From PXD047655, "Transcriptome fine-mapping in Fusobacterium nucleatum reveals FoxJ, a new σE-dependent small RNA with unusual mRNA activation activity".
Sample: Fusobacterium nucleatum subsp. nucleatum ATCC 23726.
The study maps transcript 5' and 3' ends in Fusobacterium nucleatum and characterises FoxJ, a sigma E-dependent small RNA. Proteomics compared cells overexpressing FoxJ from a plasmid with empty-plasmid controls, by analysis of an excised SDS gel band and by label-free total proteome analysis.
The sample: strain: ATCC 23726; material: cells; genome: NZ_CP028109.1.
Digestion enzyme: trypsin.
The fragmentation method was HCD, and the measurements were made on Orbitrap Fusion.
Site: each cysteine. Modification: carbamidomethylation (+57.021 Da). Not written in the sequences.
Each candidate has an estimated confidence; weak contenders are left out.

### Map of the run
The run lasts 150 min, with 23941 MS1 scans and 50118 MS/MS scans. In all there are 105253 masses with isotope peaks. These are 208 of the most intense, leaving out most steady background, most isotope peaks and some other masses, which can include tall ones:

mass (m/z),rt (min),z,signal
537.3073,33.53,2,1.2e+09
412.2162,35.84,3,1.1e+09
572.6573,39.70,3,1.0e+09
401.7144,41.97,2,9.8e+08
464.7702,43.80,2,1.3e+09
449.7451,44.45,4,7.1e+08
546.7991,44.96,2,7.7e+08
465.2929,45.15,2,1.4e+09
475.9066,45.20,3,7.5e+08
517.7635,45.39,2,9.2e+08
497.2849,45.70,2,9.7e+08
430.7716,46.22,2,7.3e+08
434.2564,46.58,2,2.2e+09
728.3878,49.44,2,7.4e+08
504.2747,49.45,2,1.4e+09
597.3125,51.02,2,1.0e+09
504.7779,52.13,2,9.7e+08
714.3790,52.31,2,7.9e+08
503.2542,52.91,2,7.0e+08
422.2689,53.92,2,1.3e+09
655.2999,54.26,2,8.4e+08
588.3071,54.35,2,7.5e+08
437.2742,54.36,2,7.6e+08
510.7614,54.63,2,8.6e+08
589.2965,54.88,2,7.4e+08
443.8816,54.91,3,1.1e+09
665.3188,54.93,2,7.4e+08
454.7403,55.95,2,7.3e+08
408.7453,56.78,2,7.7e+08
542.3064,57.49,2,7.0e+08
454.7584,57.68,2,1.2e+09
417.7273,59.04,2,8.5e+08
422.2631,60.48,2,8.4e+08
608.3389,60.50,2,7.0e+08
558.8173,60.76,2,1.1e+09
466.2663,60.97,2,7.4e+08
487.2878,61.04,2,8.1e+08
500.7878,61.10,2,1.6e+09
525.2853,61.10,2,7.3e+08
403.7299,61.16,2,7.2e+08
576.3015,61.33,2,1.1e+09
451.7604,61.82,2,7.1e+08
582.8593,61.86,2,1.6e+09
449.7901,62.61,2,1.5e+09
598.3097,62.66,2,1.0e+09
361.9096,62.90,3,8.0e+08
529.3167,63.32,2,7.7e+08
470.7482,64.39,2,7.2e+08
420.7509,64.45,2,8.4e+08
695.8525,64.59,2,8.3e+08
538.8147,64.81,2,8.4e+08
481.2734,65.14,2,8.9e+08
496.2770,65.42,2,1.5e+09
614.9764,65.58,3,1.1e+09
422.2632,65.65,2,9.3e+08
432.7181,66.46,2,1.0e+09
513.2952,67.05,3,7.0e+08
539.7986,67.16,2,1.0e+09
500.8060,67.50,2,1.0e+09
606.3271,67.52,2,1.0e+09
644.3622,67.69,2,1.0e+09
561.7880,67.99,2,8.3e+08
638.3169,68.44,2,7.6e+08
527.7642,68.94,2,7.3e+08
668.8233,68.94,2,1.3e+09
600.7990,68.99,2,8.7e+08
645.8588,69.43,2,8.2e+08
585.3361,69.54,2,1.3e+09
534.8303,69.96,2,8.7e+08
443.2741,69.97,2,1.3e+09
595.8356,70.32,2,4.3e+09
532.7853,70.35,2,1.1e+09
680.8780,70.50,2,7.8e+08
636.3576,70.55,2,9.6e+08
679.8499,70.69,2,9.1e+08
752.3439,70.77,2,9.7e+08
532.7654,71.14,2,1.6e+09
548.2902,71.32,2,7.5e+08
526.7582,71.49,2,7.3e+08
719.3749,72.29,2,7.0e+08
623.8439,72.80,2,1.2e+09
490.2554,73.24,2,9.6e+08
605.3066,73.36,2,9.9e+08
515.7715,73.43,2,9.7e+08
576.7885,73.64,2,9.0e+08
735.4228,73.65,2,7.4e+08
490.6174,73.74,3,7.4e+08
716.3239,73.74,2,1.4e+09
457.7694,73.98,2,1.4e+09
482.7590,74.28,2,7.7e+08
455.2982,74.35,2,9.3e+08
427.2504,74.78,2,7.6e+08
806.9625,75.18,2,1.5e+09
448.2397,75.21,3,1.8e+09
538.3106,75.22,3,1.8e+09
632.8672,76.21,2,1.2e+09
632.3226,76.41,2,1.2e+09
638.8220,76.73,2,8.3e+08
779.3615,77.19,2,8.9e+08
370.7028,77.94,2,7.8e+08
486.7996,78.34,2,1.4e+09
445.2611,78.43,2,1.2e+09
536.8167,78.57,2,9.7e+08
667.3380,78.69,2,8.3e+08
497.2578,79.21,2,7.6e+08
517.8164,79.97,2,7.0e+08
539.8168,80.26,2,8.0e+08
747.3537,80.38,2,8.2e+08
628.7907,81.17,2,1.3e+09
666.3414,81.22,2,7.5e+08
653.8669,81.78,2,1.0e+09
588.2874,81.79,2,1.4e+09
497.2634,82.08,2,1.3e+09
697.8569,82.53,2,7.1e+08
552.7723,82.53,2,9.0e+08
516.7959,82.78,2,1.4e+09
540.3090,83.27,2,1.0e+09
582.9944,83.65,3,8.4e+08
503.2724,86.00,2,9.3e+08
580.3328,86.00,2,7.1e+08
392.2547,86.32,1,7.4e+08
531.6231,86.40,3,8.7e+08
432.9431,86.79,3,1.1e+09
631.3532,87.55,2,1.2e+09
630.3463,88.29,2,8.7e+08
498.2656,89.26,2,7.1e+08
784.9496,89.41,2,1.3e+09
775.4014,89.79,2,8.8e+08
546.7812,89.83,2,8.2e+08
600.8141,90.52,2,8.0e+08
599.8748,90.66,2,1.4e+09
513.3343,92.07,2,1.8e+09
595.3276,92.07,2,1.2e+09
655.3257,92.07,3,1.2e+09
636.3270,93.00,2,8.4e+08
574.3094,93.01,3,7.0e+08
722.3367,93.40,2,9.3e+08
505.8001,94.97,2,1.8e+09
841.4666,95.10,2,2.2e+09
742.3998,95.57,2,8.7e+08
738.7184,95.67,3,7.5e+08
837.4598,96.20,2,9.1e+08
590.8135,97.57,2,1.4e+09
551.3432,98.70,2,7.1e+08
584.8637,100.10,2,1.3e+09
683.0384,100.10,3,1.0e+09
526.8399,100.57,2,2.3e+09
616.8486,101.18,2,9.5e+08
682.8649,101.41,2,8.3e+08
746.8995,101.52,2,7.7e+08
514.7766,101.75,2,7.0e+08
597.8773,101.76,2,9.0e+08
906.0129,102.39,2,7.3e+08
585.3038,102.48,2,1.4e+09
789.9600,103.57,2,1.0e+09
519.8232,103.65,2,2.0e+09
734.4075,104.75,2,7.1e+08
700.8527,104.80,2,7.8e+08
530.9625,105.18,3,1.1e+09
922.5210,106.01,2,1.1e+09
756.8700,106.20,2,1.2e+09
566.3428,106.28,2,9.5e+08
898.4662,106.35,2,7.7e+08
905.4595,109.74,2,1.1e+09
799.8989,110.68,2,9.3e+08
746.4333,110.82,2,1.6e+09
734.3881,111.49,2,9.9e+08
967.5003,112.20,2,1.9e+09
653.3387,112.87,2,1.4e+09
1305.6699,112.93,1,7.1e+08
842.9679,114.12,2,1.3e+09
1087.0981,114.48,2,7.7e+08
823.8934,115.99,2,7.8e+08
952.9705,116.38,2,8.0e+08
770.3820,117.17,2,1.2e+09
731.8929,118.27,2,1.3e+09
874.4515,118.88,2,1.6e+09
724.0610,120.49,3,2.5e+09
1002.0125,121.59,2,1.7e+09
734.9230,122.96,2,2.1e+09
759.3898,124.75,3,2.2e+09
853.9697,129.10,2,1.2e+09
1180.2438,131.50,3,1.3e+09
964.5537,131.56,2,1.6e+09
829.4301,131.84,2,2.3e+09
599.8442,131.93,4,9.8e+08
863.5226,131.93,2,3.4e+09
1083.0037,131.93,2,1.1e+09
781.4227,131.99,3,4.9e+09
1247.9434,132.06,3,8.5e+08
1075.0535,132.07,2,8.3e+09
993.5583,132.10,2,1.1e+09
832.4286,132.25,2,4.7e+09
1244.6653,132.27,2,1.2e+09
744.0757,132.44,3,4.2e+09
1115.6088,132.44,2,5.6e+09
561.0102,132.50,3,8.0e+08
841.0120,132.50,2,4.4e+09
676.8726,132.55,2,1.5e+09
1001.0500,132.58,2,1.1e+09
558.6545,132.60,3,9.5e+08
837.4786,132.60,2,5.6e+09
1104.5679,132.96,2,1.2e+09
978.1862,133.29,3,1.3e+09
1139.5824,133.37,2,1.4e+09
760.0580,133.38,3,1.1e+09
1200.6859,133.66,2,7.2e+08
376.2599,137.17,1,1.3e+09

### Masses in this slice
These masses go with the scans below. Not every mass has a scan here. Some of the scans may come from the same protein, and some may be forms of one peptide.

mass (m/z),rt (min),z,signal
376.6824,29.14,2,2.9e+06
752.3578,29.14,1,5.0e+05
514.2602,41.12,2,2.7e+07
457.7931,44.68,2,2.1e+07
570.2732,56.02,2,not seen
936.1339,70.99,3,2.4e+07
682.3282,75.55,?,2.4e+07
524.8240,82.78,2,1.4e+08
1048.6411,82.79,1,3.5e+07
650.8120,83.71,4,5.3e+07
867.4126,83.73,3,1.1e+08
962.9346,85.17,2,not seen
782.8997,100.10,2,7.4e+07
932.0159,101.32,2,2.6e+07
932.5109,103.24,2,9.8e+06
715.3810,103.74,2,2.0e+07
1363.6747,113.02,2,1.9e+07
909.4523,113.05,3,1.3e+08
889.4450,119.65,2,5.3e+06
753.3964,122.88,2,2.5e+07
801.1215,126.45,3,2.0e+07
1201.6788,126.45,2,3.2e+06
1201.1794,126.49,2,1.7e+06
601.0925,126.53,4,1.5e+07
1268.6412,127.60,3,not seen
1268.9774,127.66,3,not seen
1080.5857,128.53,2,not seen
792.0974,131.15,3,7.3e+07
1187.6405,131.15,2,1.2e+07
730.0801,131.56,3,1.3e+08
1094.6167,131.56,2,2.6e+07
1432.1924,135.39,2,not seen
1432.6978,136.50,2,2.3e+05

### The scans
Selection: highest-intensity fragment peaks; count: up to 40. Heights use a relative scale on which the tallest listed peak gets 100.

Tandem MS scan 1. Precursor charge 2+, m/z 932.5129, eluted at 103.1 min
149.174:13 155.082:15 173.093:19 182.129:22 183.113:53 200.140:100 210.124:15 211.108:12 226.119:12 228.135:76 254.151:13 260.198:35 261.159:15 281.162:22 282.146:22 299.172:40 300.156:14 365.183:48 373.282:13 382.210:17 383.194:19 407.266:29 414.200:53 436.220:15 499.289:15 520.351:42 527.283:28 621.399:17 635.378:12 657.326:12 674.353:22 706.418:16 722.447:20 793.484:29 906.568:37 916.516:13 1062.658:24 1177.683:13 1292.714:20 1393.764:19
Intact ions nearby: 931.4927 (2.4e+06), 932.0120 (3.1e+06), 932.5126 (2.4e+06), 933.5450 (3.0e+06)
Best hit: QVATATN(deam)DGVIATTFILK
Reliability: 0.99
Protein: Pyridine nucleotide-disulfide oxidoreductase (trxB2, D5RD10)
Ion assignments:
internal-AT-18 155.082
internal-AT 173.093
a2 200.140
b2-18 210.124
b2-17 211.108
b2 228.135
y2 260.198
internal-FI 261.159
b3-18 281.162
b3-17 282.146
b3 299.172
y3 373.282
b4-18 382.210
b4-17 383.194
y4 520.351
y5 621.399
y6 722.447
y7 793.484
y8 906.568
y10 1062.658
y11 1177.683
y12 1292.714
y13 1393.764

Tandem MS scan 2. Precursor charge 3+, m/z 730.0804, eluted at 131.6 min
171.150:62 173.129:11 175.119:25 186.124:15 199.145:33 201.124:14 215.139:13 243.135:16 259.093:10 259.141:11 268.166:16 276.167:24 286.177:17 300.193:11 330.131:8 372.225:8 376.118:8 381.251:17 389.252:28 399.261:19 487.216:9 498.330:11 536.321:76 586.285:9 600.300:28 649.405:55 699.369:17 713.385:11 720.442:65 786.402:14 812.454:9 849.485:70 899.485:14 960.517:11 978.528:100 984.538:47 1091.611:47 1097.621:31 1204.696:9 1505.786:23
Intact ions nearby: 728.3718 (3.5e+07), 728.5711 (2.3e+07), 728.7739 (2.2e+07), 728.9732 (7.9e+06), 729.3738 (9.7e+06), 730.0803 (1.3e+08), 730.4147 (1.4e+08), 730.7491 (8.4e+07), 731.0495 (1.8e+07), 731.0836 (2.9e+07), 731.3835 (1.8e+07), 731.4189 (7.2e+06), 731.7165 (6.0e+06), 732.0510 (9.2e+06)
Best hit: VVSLVGKGDEIIEEALFLTR
Reliability: 0.99
Protein: Pyridine nucleotide-disulfide oxidoreductase (trxB2, D5RD10)
Ion assignments:
a2 171.150
internal-SL-28 173.129
y1 175.119
y3-18^2+ 186.124
b2 199.145
internal-SL 201.124
internal-LT 215.139
internal-EI 243.135
internal-EE 259.093
y2-17 259.141
b3-18 268.166
y2 276.167
b3 286.177
internal-VSL 300.193
internal-EEA 330.131
y3-17 372.225
b4-18 381.251
y3 389.252
b4 399.261
b5 498.330
y4 536.321
y5 649.405
y6 720.442
y7 849.485
y8-18 960.517
y8 978.528
b10 984.538
y9 1091.611
b11 1097.621
y10 1204.696
y13 1505.786

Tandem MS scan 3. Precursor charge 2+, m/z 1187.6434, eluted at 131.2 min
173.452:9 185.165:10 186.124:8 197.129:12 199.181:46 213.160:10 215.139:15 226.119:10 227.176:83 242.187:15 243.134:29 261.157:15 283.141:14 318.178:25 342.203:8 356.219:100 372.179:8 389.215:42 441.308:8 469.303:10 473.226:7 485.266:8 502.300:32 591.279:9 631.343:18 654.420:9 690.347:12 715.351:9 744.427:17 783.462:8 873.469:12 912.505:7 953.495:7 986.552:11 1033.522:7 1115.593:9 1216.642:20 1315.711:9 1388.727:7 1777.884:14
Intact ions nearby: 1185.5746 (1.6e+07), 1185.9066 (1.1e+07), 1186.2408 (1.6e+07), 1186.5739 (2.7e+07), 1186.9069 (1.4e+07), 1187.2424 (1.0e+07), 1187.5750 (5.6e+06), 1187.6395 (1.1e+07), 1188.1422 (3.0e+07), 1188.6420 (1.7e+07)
Best hit: LLEIKGEEFVTELELEIAGNK
Reliability: 0.99
Protein: Pyridine nucleotide-disulfide oxidoreductase (trxB2, D5RD10)
Ion assignments:
internal-KG 186.124
a2 199.181
internal-LE-28 215.139
b2 227.176
internal-IK 242.187
internal-LE 243.134
y2 261.157
y3 318.178
b3 356.219
internal-ELE 372.179
y4 389.215
a4 441.308
b4 469.303
internal-TELE 473.226
y5 502.300
y6 631.343
b6 654.420
y7 744.427
b7 783.462
y8 873.469
b8 912.505
y17^2+ 953.495
y9 986.552
y10 1115.593
y11 1216.642
y12 1315.711
b12 1388.727
y16 1777.884

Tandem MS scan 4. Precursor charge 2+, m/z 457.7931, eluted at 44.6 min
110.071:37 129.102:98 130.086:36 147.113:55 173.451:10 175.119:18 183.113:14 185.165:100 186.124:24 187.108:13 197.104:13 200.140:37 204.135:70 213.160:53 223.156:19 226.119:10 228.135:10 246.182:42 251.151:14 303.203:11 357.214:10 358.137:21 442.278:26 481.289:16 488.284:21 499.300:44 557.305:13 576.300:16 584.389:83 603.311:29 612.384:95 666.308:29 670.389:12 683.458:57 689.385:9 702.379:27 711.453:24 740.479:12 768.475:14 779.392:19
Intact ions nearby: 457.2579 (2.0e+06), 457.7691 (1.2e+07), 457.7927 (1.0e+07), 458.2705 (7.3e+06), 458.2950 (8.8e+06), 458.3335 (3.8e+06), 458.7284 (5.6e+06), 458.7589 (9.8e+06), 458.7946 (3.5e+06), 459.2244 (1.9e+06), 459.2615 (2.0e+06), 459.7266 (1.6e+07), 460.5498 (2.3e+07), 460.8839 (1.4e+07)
Best hit: GRVVSLVGK
Reliability: 0.99
Protein: Pyridine nucleotide-disulfide oxidoreductase (trxB2, D5RD10)
Ion assignments:
y1-18 129.102
y1-17 130.086
y1 147.113
y2-18 186.124
y2-17 187.108
b2-17 197.104
y2 204.135
y3 303.203
internal-SLVG 357.214
internal-RVVS 442.278
b5-18 481.289
b5 499.300
a6 584.389
b6 612.384
a7 683.458
b7 711.453
a8 740.479
b8 768.475

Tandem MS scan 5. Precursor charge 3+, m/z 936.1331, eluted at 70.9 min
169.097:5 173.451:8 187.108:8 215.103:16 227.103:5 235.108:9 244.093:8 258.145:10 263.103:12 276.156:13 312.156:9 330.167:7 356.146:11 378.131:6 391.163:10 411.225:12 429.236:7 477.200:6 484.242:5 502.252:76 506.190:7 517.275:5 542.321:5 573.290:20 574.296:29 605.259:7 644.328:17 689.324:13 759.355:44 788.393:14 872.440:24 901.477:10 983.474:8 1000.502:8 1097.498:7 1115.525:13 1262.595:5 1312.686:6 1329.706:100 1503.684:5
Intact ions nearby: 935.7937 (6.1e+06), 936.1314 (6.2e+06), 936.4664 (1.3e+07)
Best hit: none found

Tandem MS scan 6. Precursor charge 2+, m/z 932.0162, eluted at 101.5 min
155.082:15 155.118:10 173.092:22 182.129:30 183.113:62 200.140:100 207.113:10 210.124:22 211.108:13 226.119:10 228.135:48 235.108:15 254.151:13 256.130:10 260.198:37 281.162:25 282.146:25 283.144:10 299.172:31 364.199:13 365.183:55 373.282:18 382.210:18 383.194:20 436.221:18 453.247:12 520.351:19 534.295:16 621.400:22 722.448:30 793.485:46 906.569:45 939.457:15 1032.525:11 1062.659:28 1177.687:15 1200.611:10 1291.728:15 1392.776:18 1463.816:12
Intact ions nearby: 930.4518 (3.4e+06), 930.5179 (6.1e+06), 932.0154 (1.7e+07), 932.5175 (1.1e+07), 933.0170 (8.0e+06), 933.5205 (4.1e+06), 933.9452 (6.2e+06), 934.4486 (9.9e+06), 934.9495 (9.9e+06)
Compared with scan 1, the neutral mass is about 0.99 Da lighter. Shared peaks include scan 1's y3, y4, y5, y6, y7, y8, y10 and y11. Moved by the same mass: scan 1's y12 to 1291.728, y13 to 1392.776.
Best hit: QVATATNDGVIATTFILK
Reliability: 0.99
Protein: Pyridine nucleotide-disulfide oxidoreductase (trxB2, D5RD10)
Ion assignments:
internal-AT-18 155.082
internal-AT 173.092
a2 200.140
b2-18 210.124
b2-17 211.108
b2 228.135
y2 260.198
b3-18 281.162
b3-17 282.146
b3 299.172
y3 373.282
b4-18 382.210
b4-17 383.194
b5-18 453.247
y4 520.351
y5 621.400
y6 722.448
y7 793.485
y8 906.569
b10-18 939.457
y10 1062.659
y11 1177.687
y12 1291.728
y13 1392.776
y14 1463.816

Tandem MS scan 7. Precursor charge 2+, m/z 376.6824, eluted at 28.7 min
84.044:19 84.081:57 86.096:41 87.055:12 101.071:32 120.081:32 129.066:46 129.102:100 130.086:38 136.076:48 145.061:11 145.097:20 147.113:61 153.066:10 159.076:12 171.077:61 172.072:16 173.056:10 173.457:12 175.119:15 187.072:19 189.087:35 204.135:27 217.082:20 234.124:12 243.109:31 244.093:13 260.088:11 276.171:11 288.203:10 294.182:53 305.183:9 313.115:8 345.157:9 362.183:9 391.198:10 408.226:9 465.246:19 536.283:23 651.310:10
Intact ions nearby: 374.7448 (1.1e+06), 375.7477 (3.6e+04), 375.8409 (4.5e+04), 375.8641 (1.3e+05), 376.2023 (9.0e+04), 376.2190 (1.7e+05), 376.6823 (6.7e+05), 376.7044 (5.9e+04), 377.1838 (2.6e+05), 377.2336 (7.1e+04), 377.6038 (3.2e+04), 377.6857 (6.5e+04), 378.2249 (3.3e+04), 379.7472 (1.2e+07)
Best hit: TDAGNFK
Reliability: 0.99
Protein: Pyridine nucleotide-disulfide oxidoreductase (trxB2, D5RD10)
Ion assignments:
immonium K-17 84.081
immonium N 87.055
immonium F 120.081
y1-18 129.102
y1-17 130.086
y1 147.113
a2 189.087
b2 217.082
internal-AGN 243.109
internal-DAG 244.093
y2-18 276.171
y2 294.182
y3-17 391.198
y3 408.226
y4 465.246
y5 536.283
y6 651.310

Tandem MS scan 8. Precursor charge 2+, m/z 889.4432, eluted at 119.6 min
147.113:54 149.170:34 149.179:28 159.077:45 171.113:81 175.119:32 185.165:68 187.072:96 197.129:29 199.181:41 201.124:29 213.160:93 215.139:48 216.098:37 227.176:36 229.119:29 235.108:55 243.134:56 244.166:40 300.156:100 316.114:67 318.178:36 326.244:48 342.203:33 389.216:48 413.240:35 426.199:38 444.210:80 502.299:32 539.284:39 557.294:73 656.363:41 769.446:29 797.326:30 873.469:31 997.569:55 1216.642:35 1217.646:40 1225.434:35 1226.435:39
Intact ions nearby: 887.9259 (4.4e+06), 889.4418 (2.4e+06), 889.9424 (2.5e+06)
Compared with scan 3, this peptide measures about 596.40 Da lighter. Shared peaks include scan 3's y3, y4, y5, y8 and y11.
Best hit: GEEFVTELELEIAGNK
Reliability: 0.99
Protein: Pyridine nucleotide-disulfide oxidoreductase (trxB2, D5RD10)
Ion assignments:
y1 147.113
a2 159.077
b2 187.072
b3 316.114
y3 318.178
y4 389.216
y5 502.299
y8 873.469
y11 1216.642
y11 M+1 1217.646

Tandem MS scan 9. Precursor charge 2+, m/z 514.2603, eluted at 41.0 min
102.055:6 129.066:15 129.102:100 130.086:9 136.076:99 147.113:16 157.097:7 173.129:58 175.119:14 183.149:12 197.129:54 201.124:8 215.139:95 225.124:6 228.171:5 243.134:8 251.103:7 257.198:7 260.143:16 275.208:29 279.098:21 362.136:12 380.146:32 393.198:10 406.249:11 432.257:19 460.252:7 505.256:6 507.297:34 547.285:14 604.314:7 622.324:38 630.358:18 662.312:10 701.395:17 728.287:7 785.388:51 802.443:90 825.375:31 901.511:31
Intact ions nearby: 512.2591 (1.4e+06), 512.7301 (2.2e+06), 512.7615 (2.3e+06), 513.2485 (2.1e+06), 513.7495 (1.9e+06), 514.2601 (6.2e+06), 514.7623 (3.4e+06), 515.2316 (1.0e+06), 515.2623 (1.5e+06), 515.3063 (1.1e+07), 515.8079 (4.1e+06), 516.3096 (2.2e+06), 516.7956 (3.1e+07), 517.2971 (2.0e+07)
Best hit: EIYDTMKK
Reliability: 0.99
Protein: Pyridine nucleotide-disulfide oxidoreductase (trxB2, D5RD10)
Ion assignments:
a1 102.055
y1-18 129.102
y1-17 130.086
immonium Y 136.076
y1 147.113
a2 215.139
b2-18 225.124
b2 243.134
internal-YD-28 251.103
y2-18 257.198
internal-MK 260.143
y2 275.208
internal-YD 279.098
internal-YDT-18 362.136
internal-YDT 380.146
y6^2+ 393.198
y3 406.249
prec-18^2+ 505.256
y4 507.297
y5-18 604.314
y5 622.324
y6 785.388

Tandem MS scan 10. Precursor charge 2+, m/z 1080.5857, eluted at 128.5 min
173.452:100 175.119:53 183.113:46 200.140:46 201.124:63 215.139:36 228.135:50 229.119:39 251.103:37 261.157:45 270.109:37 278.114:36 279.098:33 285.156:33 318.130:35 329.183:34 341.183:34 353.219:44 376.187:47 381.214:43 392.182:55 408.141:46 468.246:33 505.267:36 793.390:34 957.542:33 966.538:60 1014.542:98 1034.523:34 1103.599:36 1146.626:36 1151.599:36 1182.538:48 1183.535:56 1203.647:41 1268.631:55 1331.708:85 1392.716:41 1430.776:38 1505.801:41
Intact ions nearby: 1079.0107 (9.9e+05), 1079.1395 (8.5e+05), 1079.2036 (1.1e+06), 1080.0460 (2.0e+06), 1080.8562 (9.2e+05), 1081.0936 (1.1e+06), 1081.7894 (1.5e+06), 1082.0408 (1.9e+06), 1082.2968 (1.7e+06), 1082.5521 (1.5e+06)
Best hit: QVGLSAVISGTLLQSMTNVNK
Reliability: 0.90
Protein: Branched-chain amino acid ABC transporter, permease protein (mglC, D5RD14)
Ion assignments:
a2 200.140
b2 228.135
y2 261.157
b3 285.156
internal-LQS 329.183
b4-17 381.214
b5-17 468.246
y7 793.390
y9 1034.523
y13 1392.716
y14 1505.801

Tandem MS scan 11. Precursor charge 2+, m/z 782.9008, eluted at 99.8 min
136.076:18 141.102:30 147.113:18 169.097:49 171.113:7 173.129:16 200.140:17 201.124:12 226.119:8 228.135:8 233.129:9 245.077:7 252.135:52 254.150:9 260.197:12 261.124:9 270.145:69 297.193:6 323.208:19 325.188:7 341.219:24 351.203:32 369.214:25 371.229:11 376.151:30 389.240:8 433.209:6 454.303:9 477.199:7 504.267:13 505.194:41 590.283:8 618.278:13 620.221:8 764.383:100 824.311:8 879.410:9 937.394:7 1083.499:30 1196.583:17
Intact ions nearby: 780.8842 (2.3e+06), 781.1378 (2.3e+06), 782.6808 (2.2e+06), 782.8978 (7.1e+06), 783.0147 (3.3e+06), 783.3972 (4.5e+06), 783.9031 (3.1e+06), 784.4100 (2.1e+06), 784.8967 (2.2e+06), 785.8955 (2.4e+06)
Best hit: PATVLGFDPYDEIK
Reliability: 0.99
Protein: Pyridine nucleotide-disulfide oxidoreductase (trxB2, D5RD10)
Ion assignments:
immonium Y 136.076
a2 141.102
y1 147.113
b2 169.097
internal-LG 171.113
internal-TV-28 173.129
internal-TV 201.124
internal-PY-28 233.129
internal-DE 245.077
b3-18 252.135
y2 260.197
internal-PY 261.124
b3 270.145
a4 341.219
b4-18 351.203
b4 369.214
y3-18 371.229
internal-DPY 376.151
y3 389.240
internal-LGFD 433.209
y4 504.267
internal-PYDE 505.194
y10-17^2+ 590.283
internal-PYDEI 618.278
y6 764.383
y7 879.410
y9 1083.499
y10 1196.583

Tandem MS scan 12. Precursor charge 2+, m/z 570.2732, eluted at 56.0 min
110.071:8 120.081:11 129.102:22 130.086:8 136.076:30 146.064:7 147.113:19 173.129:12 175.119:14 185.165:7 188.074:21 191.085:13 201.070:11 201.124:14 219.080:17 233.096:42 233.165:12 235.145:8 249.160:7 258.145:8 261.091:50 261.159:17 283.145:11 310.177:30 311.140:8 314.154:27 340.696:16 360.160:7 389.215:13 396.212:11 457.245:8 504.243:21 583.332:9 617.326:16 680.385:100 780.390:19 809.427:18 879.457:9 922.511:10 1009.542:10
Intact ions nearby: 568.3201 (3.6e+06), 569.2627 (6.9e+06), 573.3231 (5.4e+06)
Best hit: MEVYIDNQK
Reliability: 0.99
Protein: Chemotaxis protein (HMPREF0397_0413, D5RB28)
Ion assignments:
y1-18 129.102
y1-17 130.086
immonium Y 136.076
y1 147.113
a2 233.096
y2-17 258.145
b2 261.091
b3 360.160
y3 389.215
y4 504.243
y5 617.326
y6 780.390
y7 879.457

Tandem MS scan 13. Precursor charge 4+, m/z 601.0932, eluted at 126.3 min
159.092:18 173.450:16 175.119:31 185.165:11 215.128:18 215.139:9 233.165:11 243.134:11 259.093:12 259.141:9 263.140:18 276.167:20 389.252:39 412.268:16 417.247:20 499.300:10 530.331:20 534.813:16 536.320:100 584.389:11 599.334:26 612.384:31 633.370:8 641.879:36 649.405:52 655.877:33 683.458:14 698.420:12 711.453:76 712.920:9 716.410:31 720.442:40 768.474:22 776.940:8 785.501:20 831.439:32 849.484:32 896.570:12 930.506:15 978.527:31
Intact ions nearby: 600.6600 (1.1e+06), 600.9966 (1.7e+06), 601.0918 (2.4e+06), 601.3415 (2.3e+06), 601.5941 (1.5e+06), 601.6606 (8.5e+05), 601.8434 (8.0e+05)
Relative to scan 2, this peptide measures about 213.12 Da heavier. Shared peaks include scan 2's y1, y2, y3, y4, y5, y6, y7 and y8. Moved by the same mass: that scan's b2 to 412.268 (b4 here), b3 to 499.300 (b5 here), b4 to 612.384 (b6 here), b5 to 711.453 (b7 here).
Best hit: GRVVSLVGKGDEIIEEALFLTR
Reliability: 0.99
Protein: Pyridine nucleotide-disulfide oxidoreductase (trxB2, D5RD10)
Ion assignments:
y1 175.119
internal-LT 215.139
internal-EI 243.134
internal-EE 259.093
y2-17 259.141
y2 276.167
y3 389.252
b4 412.268
b5 499.300
b11^2+ 534.813
y4 536.320
a6 584.389
b12^2+ 599.334
b6 612.384
y5 649.405
b13^2+ 655.877
a7 683.458
b7 711.453
y6 720.442
b8 768.474
b15^2+ 776.940
y7 849.484
b9 896.570
y8 978.527
Probable second peptide in the scan: VLANNSSAIVDWLIER, 3+, precursor 600.66. Ions: y3 417.247, y4 530.331, y5 716.410, y6 831.439, y7 930.506

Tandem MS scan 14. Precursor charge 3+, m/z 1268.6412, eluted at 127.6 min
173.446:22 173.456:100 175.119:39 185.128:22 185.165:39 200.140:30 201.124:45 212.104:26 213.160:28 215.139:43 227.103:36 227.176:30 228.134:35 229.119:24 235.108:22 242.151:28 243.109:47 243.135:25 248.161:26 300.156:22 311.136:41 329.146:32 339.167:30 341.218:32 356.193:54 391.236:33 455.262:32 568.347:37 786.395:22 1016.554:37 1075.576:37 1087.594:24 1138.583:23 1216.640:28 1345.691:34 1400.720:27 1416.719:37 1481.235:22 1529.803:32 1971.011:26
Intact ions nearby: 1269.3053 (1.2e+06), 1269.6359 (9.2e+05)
Best hit: VIQNIYINGSNIQDSIILDIDMDRPNIMEVETK
Reliability: 0.60
Protein: Chemotaxis protein (HMPREF0397_0413, D5RB28), if the peptide is right
Ion assignments:
a2 185.165
b2 213.160
y2 248.161
b3 341.218
b4 455.262
b5 568.347
b11 1216.640

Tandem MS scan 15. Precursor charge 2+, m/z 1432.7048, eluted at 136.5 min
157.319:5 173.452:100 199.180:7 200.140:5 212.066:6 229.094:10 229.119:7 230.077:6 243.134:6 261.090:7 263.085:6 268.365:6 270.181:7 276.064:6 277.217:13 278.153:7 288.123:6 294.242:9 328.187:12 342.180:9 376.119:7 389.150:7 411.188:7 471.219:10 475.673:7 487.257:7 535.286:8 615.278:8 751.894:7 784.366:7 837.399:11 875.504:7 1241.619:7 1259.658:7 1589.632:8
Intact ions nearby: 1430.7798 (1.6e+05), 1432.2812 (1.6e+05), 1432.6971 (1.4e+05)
Best hit: NNIELYGEFVNLSEAGYIITDETMK as its M+1 isotope
Reliability: 0.60
Runners-up: NNIELYGEFVNLSEAGYILTDETMK as its M+1 isotope (0.20)
These differ only by I and L, which have the same mass.
Protein: Pyridine nucleotide-disulfide oxidoreductase (trxB2, D5RD10)
Ion assignments for the leading candidate:
b2-17 212.066
b2 229.094
y2 278.153
b3 342.180
b4 471.219
y7 837.399
y11 1241.619

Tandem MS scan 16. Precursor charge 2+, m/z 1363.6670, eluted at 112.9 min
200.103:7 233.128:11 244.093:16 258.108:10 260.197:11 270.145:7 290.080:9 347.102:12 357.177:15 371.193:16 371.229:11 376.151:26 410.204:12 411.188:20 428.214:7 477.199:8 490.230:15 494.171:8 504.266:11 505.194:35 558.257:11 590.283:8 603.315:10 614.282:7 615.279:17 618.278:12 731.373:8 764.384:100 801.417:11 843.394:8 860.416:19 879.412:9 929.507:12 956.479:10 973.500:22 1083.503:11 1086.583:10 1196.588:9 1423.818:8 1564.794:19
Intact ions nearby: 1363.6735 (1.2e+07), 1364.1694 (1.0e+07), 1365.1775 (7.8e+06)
Relative to scan 11, this peptide measures about 1161.53 Da heavier. The peaks in common include scan 11's y2, y4, y6, y7, y9 and y10.
Best hit: QALDFGCEIKPATVLGFDPYDEIK
Reliability: 0.90
Protein: Pyridine nucleotide-disulfide oxidoreductase (trxB2, D5RD10)
Ion assignments:
b2 200.103
y2 260.197
internal-PAT 270.145
internal-CE 290.080
internal-GCE 347.102
y3-18 371.229
internal-DPY 376.151
b4-18 410.204
b4-17 411.188
b4 428.214
internal-FGCE 494.171
y4 504.266
internal-PYDE 505.194
b5-17 558.257
b6-17 615.279
internal-PYDEI 618.278
y6 764.384
y7 879.412
y9 1083.503
y10 1196.588
y14 1564.794

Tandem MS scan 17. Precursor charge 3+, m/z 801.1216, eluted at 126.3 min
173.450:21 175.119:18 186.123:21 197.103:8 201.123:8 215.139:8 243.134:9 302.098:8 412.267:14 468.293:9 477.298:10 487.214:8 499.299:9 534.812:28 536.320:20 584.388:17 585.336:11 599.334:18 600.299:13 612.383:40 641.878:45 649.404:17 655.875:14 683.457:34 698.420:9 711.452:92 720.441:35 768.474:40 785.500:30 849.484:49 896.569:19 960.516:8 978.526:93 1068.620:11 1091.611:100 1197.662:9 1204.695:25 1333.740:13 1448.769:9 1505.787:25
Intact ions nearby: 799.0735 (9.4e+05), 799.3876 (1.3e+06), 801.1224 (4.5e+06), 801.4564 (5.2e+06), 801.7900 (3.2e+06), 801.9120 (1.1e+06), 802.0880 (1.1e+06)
The same neutral mass as scan 13, at another charge and at about the same time. Recurring here: that scan's b12^2+, b13^2+, y1, y4, y5, y6, y7 and y8.
Best hit: GRVVSLVGKGDEIIEEALFLTR
Reliability: 0.99
Protein: Pyridine nucleotide-disulfide oxidoreductase (trxB2, D5RD10)
Ion assignments:
y1 175.119
y3-18^2+ 186.123
b2-17 197.103
internal-SL 201.123
internal-LT 215.139
internal-EI 243.134
internal-GDE 302.098
b4 412.267
b10-18^2+ 468.293
b10^2+ 477.298
b5 499.299
b11^2+ 534.812
y4 536.320
a6 584.388
b12^2+ 599.334
b6 612.383
y5 649.404
b13^2+ 655.875
a7 683.457
b7 711.452
y6 720.441
b8 768.474
y7 849.484
b9 896.569
y8-18 960.516
y8 978.526
b11 1068.620
y9 1091.611
b12 1197.662
y10 1204.695
y11 1333.740
y12 1448.769
y13 1505.787

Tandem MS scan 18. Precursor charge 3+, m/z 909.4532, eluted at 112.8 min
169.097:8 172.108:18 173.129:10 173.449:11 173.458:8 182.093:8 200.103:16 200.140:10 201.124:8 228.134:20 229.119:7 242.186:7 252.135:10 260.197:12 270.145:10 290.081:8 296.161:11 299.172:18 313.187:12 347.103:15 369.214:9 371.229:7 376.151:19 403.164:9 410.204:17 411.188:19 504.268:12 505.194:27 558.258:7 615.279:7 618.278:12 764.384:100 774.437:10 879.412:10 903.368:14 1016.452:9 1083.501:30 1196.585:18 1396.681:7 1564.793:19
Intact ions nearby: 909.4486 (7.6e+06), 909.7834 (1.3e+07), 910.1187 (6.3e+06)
Same neutral mass as scan 16, at another charge and at about the same time. Recurring here: that scan's b2, y2, y4, y6, y7, y9, y10 and y14.
Best hit: QALDFGCEIKPATVLGFDPYDEIK
Reliability: 0.90
Protein: Pyridine nucleotide-disulfide oxidoreductase (trxB2, D5RD10)
Ion assignments:
internal-PA 169.097
a2 172.108
internal-TV-28 173.129
b2-18 182.093
b2 200.103
internal-TV 201.124
internal-LD 229.119
y2-18 242.186
internal-PAT-18 252.135
y2 260.197
internal-PAT 270.145
internal-CE 290.081
b3-17 296.161
b3 313.187
internal-GCE 347.103
internal-PATV 369.214
y3-18 371.229
internal-DPY 376.151
internal-CEI 403.164
b4-18 410.204
b4-17 411.188
y4 504.268
internal-PYDE 505.194
b5-17 558.258
b6-17 615.279
internal-PYDEI 618.278
y6 764.384
y7 879.412
b8-18 903.368
b9-18 1016.452
y9 1083.501
y10 1196.585
y14 1564.793

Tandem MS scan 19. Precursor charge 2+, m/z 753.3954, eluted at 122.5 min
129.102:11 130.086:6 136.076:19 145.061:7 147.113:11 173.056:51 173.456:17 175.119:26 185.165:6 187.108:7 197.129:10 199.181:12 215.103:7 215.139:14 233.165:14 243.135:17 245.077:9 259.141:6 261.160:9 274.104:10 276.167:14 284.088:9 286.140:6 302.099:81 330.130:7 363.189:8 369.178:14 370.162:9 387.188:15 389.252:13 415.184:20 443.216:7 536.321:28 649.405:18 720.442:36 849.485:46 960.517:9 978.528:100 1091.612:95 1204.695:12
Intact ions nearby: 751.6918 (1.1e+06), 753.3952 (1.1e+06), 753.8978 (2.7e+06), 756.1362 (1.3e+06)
Relative to scan 2, this peptide measures about 682.44 Da lighter. Recurring here: that scan's y3, y4, y5, y6, y7, y8, y9 and y10. Moved by the same mass: that scan's b10 to 302.099 (b3 here), b11 to 415.184 (b4 here).
Best hit: GDEIIEEALFLTR
Reliability: 0.99
Protein: Pyridine nucleotide-disulfide oxidoreductase (trxB2, D5RD10)
Ion assignments:
a2 145.061
b2 173.056
y1 175.119
internal-LT-18 197.129
internal-LT 215.139
internal-LF-28 233.165
internal-EI 243.135
internal-DE 245.077
y2-17 259.141
internal-LF 261.160
a3 274.104
y2 276.167
b3-18 284.088
b3 302.099
internal-EEA 330.130
a4 387.188
y3 389.252
b4 415.184
internal-IEEA 443.216
y4 536.321
y5 649.405
y6 720.442
y7 849.485
y8-18 960.517
y8 978.528
y9 1091.612
y10 1204.695

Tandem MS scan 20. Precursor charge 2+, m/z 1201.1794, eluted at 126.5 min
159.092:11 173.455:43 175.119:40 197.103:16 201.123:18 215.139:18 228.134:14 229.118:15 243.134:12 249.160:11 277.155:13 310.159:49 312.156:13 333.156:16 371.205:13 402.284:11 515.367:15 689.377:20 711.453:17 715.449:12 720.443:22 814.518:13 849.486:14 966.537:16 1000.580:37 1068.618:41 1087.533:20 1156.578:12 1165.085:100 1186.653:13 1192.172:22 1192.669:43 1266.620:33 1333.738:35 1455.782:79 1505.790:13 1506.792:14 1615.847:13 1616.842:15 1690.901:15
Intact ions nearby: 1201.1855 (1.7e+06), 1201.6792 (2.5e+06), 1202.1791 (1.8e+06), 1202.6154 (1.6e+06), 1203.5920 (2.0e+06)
Same neutral mass as scan 13, in a different charge state and at about the same time. The peaks in common include scan 13's b7, y1, y6 and y7.
Best hit: GRVVSLVGKGDEIIEEALFLTR
Reliability: 0.90
Protein: Pyridine nucleotide-disulfide oxidoreductase (trxB2, D5RD10)
Ion assignments:
y1 175.119
b2-17 197.103
b7 711.453
y6 720.443
y7 849.486
b11 1068.618
prec-18^2+ 1192.172
prec-17^2+ 1192.669
y11 1333.738
y13 1505.790
y13 M+1 1506.792
y14-17 1616.842
y15 1690.901

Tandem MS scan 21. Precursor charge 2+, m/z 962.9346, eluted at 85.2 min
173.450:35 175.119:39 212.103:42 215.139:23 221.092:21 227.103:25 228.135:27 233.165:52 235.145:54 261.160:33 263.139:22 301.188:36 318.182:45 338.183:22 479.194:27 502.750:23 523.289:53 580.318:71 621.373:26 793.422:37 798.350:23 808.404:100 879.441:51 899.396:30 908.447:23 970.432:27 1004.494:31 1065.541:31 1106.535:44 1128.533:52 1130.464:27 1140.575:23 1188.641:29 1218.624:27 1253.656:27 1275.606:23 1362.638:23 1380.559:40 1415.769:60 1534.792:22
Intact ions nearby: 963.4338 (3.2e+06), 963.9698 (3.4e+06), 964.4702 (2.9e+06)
Best hit: FLGAGVSYCATCDGAFTK
Reliability: 0.90
Protein: Pyridine nucleotide-disulfide oxidoreductase (trxB2, D5RD10)
Ion assignments:
internal-AGV 228.135
a2 233.165
b2 261.160
b3 318.182
y5 523.289
y7 798.350
y8 899.396
y9 970.432
y10 1130.464
y12 1380.559

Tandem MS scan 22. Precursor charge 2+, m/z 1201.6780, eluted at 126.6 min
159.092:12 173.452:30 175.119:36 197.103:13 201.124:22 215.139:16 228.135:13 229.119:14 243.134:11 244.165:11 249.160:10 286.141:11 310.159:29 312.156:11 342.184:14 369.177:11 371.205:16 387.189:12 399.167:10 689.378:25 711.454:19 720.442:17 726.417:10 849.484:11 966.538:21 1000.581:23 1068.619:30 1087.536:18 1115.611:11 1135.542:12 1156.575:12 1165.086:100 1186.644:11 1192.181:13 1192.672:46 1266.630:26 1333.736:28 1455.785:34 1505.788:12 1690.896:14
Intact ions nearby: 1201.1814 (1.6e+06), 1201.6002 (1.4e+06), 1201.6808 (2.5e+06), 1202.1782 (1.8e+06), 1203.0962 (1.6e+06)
Best hit: GRVVSLVGKGDEIIEEALFLTR as its M+1 isotope
Reliability: 0.90
Protein: Pyridine nucleotide-disulfide oxidoreductase (trxB2, D5RD10)
Ion assignments:
y1 175.119
b2-17 197.103
b7 711.454
y6 720.442
y7 849.484
b11 1068.619
prec-18^2+ 1192.181
prec-17^2+ 1192.672
y11 1333.736
y13 1505.788
y15 1690.896

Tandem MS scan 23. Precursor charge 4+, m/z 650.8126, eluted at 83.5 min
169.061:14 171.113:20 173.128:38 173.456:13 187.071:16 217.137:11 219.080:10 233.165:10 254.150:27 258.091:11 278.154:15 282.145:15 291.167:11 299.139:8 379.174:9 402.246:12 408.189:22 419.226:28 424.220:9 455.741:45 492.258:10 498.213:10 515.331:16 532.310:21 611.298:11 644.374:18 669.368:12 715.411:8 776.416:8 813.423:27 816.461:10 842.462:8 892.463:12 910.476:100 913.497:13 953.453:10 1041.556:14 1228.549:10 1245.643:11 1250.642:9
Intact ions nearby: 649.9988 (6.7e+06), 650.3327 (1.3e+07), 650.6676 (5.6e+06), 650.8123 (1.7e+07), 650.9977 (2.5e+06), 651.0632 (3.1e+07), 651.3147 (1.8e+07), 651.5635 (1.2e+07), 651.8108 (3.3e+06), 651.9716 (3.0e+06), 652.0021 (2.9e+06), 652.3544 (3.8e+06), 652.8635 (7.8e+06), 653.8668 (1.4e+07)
Best hit: EGIGSMIMTHQIDNYPGSHIGASGK
Reliability: 0.90
Protein: Pyridine nucleotide-disulfide oxidoreductase (trxB2, D5RD10)
Ion assignments:
b2-18 169.061
internal-GI 171.113
b2 187.071
internal-SM 219.080
b3-18 282.145
y3 291.167
internal-PGSH 379.174
y5 419.226
y10^2+ 455.741
internal-PGSHI 492.258
internal-MTHQ 498.213
y6 532.310
y7 669.368
y9 813.423
y10-18 892.463
y10 910.476
Probable second peptide in the scan: SLYEAHGFTETAELINR, 3+, precursor 650.99. Ions: y3 402.246, y4 515.331, y5 644.374, y6 715.411, y7 816.461, y11 1250.642

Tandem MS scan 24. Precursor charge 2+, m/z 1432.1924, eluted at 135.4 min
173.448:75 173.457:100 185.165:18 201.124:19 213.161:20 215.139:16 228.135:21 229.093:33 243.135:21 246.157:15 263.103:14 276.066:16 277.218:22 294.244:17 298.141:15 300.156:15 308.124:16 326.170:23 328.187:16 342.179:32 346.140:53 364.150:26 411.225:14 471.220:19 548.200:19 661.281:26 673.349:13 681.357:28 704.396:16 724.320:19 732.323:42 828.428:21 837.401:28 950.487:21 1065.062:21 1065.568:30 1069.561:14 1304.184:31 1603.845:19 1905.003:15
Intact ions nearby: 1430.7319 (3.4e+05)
Best hit: NNIELYGEFVNLSEAGYIITDETMK
Reliability: 0.45
Runners-up: NNIELYGEFVNLSEAGYILTDETMK (0.45)
These differ only by I and L, which have the same mass.
Protein: Pyridine nucleotide-disulfide oxidoreductase (trxB2, D5RD10)
Ion assignments for the leading candidate:
b2 229.093
b3 342.179
b4 471.220
y6 724.320
y7 837.401
y8 950.487

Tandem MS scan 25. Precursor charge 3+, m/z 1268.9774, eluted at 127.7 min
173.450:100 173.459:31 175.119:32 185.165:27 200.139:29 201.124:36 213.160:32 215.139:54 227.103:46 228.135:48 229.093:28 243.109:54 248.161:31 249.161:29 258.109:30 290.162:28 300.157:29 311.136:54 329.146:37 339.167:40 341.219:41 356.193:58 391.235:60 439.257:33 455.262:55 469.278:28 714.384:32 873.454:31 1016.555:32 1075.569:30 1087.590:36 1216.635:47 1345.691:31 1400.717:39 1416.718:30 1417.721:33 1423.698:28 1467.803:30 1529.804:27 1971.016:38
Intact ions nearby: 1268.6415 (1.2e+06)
Best hit: VIQNIYIN(deam)GSNIQDSIILDIDMDRPNIMEVETK
Reliability: 0.35
Runners-up: VIQNIYINGSNIQDSIILDIDMDRPNIMEVETK as its M+1 isotope (0.20)
Either deamidation, or the instrument picked a heavier isotope.
Protein: Chemotaxis protein (HMPREF0397_0413, D5RB28), if the peptide is right
Ion assignments for the leading candidate:
a2 185.165
b2 213.160
y2 248.161
b3 341.219
internal-IQN 356.193
b4 455.262
internal-IQNI 469.278
b6-17 714.384
y10 1216.635
y25^2+ 1423.698

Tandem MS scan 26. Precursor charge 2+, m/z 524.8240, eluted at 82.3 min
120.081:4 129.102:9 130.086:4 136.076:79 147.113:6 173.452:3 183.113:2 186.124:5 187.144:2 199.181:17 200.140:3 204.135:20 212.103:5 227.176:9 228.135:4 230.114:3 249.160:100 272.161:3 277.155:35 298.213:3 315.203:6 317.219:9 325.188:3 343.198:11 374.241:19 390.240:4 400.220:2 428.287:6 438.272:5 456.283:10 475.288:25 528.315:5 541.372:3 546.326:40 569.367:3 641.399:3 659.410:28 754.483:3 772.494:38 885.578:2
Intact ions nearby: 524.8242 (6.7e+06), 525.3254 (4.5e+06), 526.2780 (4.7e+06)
Best hit: YIIIATGLGK
Reliability: 0.99
Protein: Pyridine nucleotide-disulfide oxidoreductase (trxB2, D5RD10)
Ion assignments:
y1-18 129.102
y1-17 130.086
immonium Y 136.076
y1 147.113
y2-18 186.124
internal-II-28 199.181
y2 204.135
internal-ATG-18 212.103
internal-II 227.176
internal-GLG 228.135
internal-ATG 230.114
a2 249.160
internal-TGL 272.161
b2 277.155
internal-IIA 298.213
y3 317.219
internal-IATG 343.198
y4 374.241
b3 390.240
y5 475.288
y6-18 528.315
y6 546.326
y7-18 641.399
y7 659.410
y8-18 754.483
y8 772.494
y9 885.578

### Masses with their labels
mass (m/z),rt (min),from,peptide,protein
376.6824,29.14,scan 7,TDAGNFK,trxB2
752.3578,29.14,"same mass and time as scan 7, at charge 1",TDAGNFK,trxB2
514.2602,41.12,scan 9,EIYDTMKK,trxB2
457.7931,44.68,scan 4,GRVVSLVGK,trxB2
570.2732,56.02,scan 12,MEVYIDNQK,Chemotaxis protein (D5RB28)
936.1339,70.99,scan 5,unlabelled,-
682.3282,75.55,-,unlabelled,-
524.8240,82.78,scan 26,YIIIATGLGK,trxB2
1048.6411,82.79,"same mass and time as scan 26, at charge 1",YIIIATGLGK,trxB2
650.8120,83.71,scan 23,EGIGSMIMTHQIDNYPGSHIGASGK,trxB2
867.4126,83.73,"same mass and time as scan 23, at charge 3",EGIGSMIMTHQIDNYPGSHIGASGK,trxB2
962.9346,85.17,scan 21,FLGAGVSYCATCDGAFTK,trxB2
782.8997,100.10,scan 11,PATVLGFDPYDEIK,trxB2
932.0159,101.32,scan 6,QVATATNDGVIATTFILK,trxB2
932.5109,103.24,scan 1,QVATATN(deam)DGVIATTFILK,trxB2
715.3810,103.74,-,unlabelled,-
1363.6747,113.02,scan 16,QALDFGCEIKPATVLGFDPYDEIK,trxB2
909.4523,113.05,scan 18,QALDFGCEIKPATVLGFDPYDEIK,trxB2
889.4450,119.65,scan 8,GEEFVTELELEIAGNK,trxB2
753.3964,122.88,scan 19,GDEIIEEALFLTR,trxB2
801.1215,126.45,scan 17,GRVVSLVGKGDEIIEEALFLTR,trxB2
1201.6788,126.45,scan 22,GRVVSLVGKGDEIIEEALFLTR as its M+1 isotope,trxB2
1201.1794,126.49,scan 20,GRVVSLVGKGDEIIEEALFLTR,trxB2
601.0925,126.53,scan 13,GRVVSLVGKGDEIIEEALFLTR,trxB2
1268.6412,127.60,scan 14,VIQNIYINGSNIQDSIILDIDMDRPNIMEVETK (uncertain),"Chemotaxis protein (D5RB28), if the peptide is right"
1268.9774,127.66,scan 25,VIQNIYIN(deam)GSNIQDSIILDIDMDRPNIMEVETK (only a guess),"Chemotaxis protein (D5RB28), if the peptide is right"
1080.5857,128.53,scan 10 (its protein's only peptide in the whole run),QVGLSAVISGTLLQSMTNVNK,mglC (rests on one peptide)
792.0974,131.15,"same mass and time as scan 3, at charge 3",LLEIKGEEFVTELELEIAGNK,trxB2
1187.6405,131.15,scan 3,LLEIKGEEFVTELELEIAGNK,trxB2
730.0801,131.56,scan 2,VVSLVGKGDEIIEEALFLTR,trxB2
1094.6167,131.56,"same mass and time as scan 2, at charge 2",VVSLVGKGDEIIEEALFLTR,trxB2
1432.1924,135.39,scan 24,NNIELYGEFVNLSEAGYIITDETMK (I or L uncertain),trxB2
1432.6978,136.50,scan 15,NNIELYGEFVNLSEAGYIITDETMK as its M+1 isotope (I or L uncertain),trxB2

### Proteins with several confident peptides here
- Scans 1, 2, 3, 4, 6, 7, 8, 9, 11, 13, 15, 16, 17, 18, 19, 20, 21, 22, 23, 24 and 26: 15 peptides of Pyridine nucleotide-disulfide oxidoreductase (trxB2, D5RD10). These scans cover residues 36-92, 96-102, 105-114, 126-165, 203-223, 239-263 and 282-299 of its 307 residues.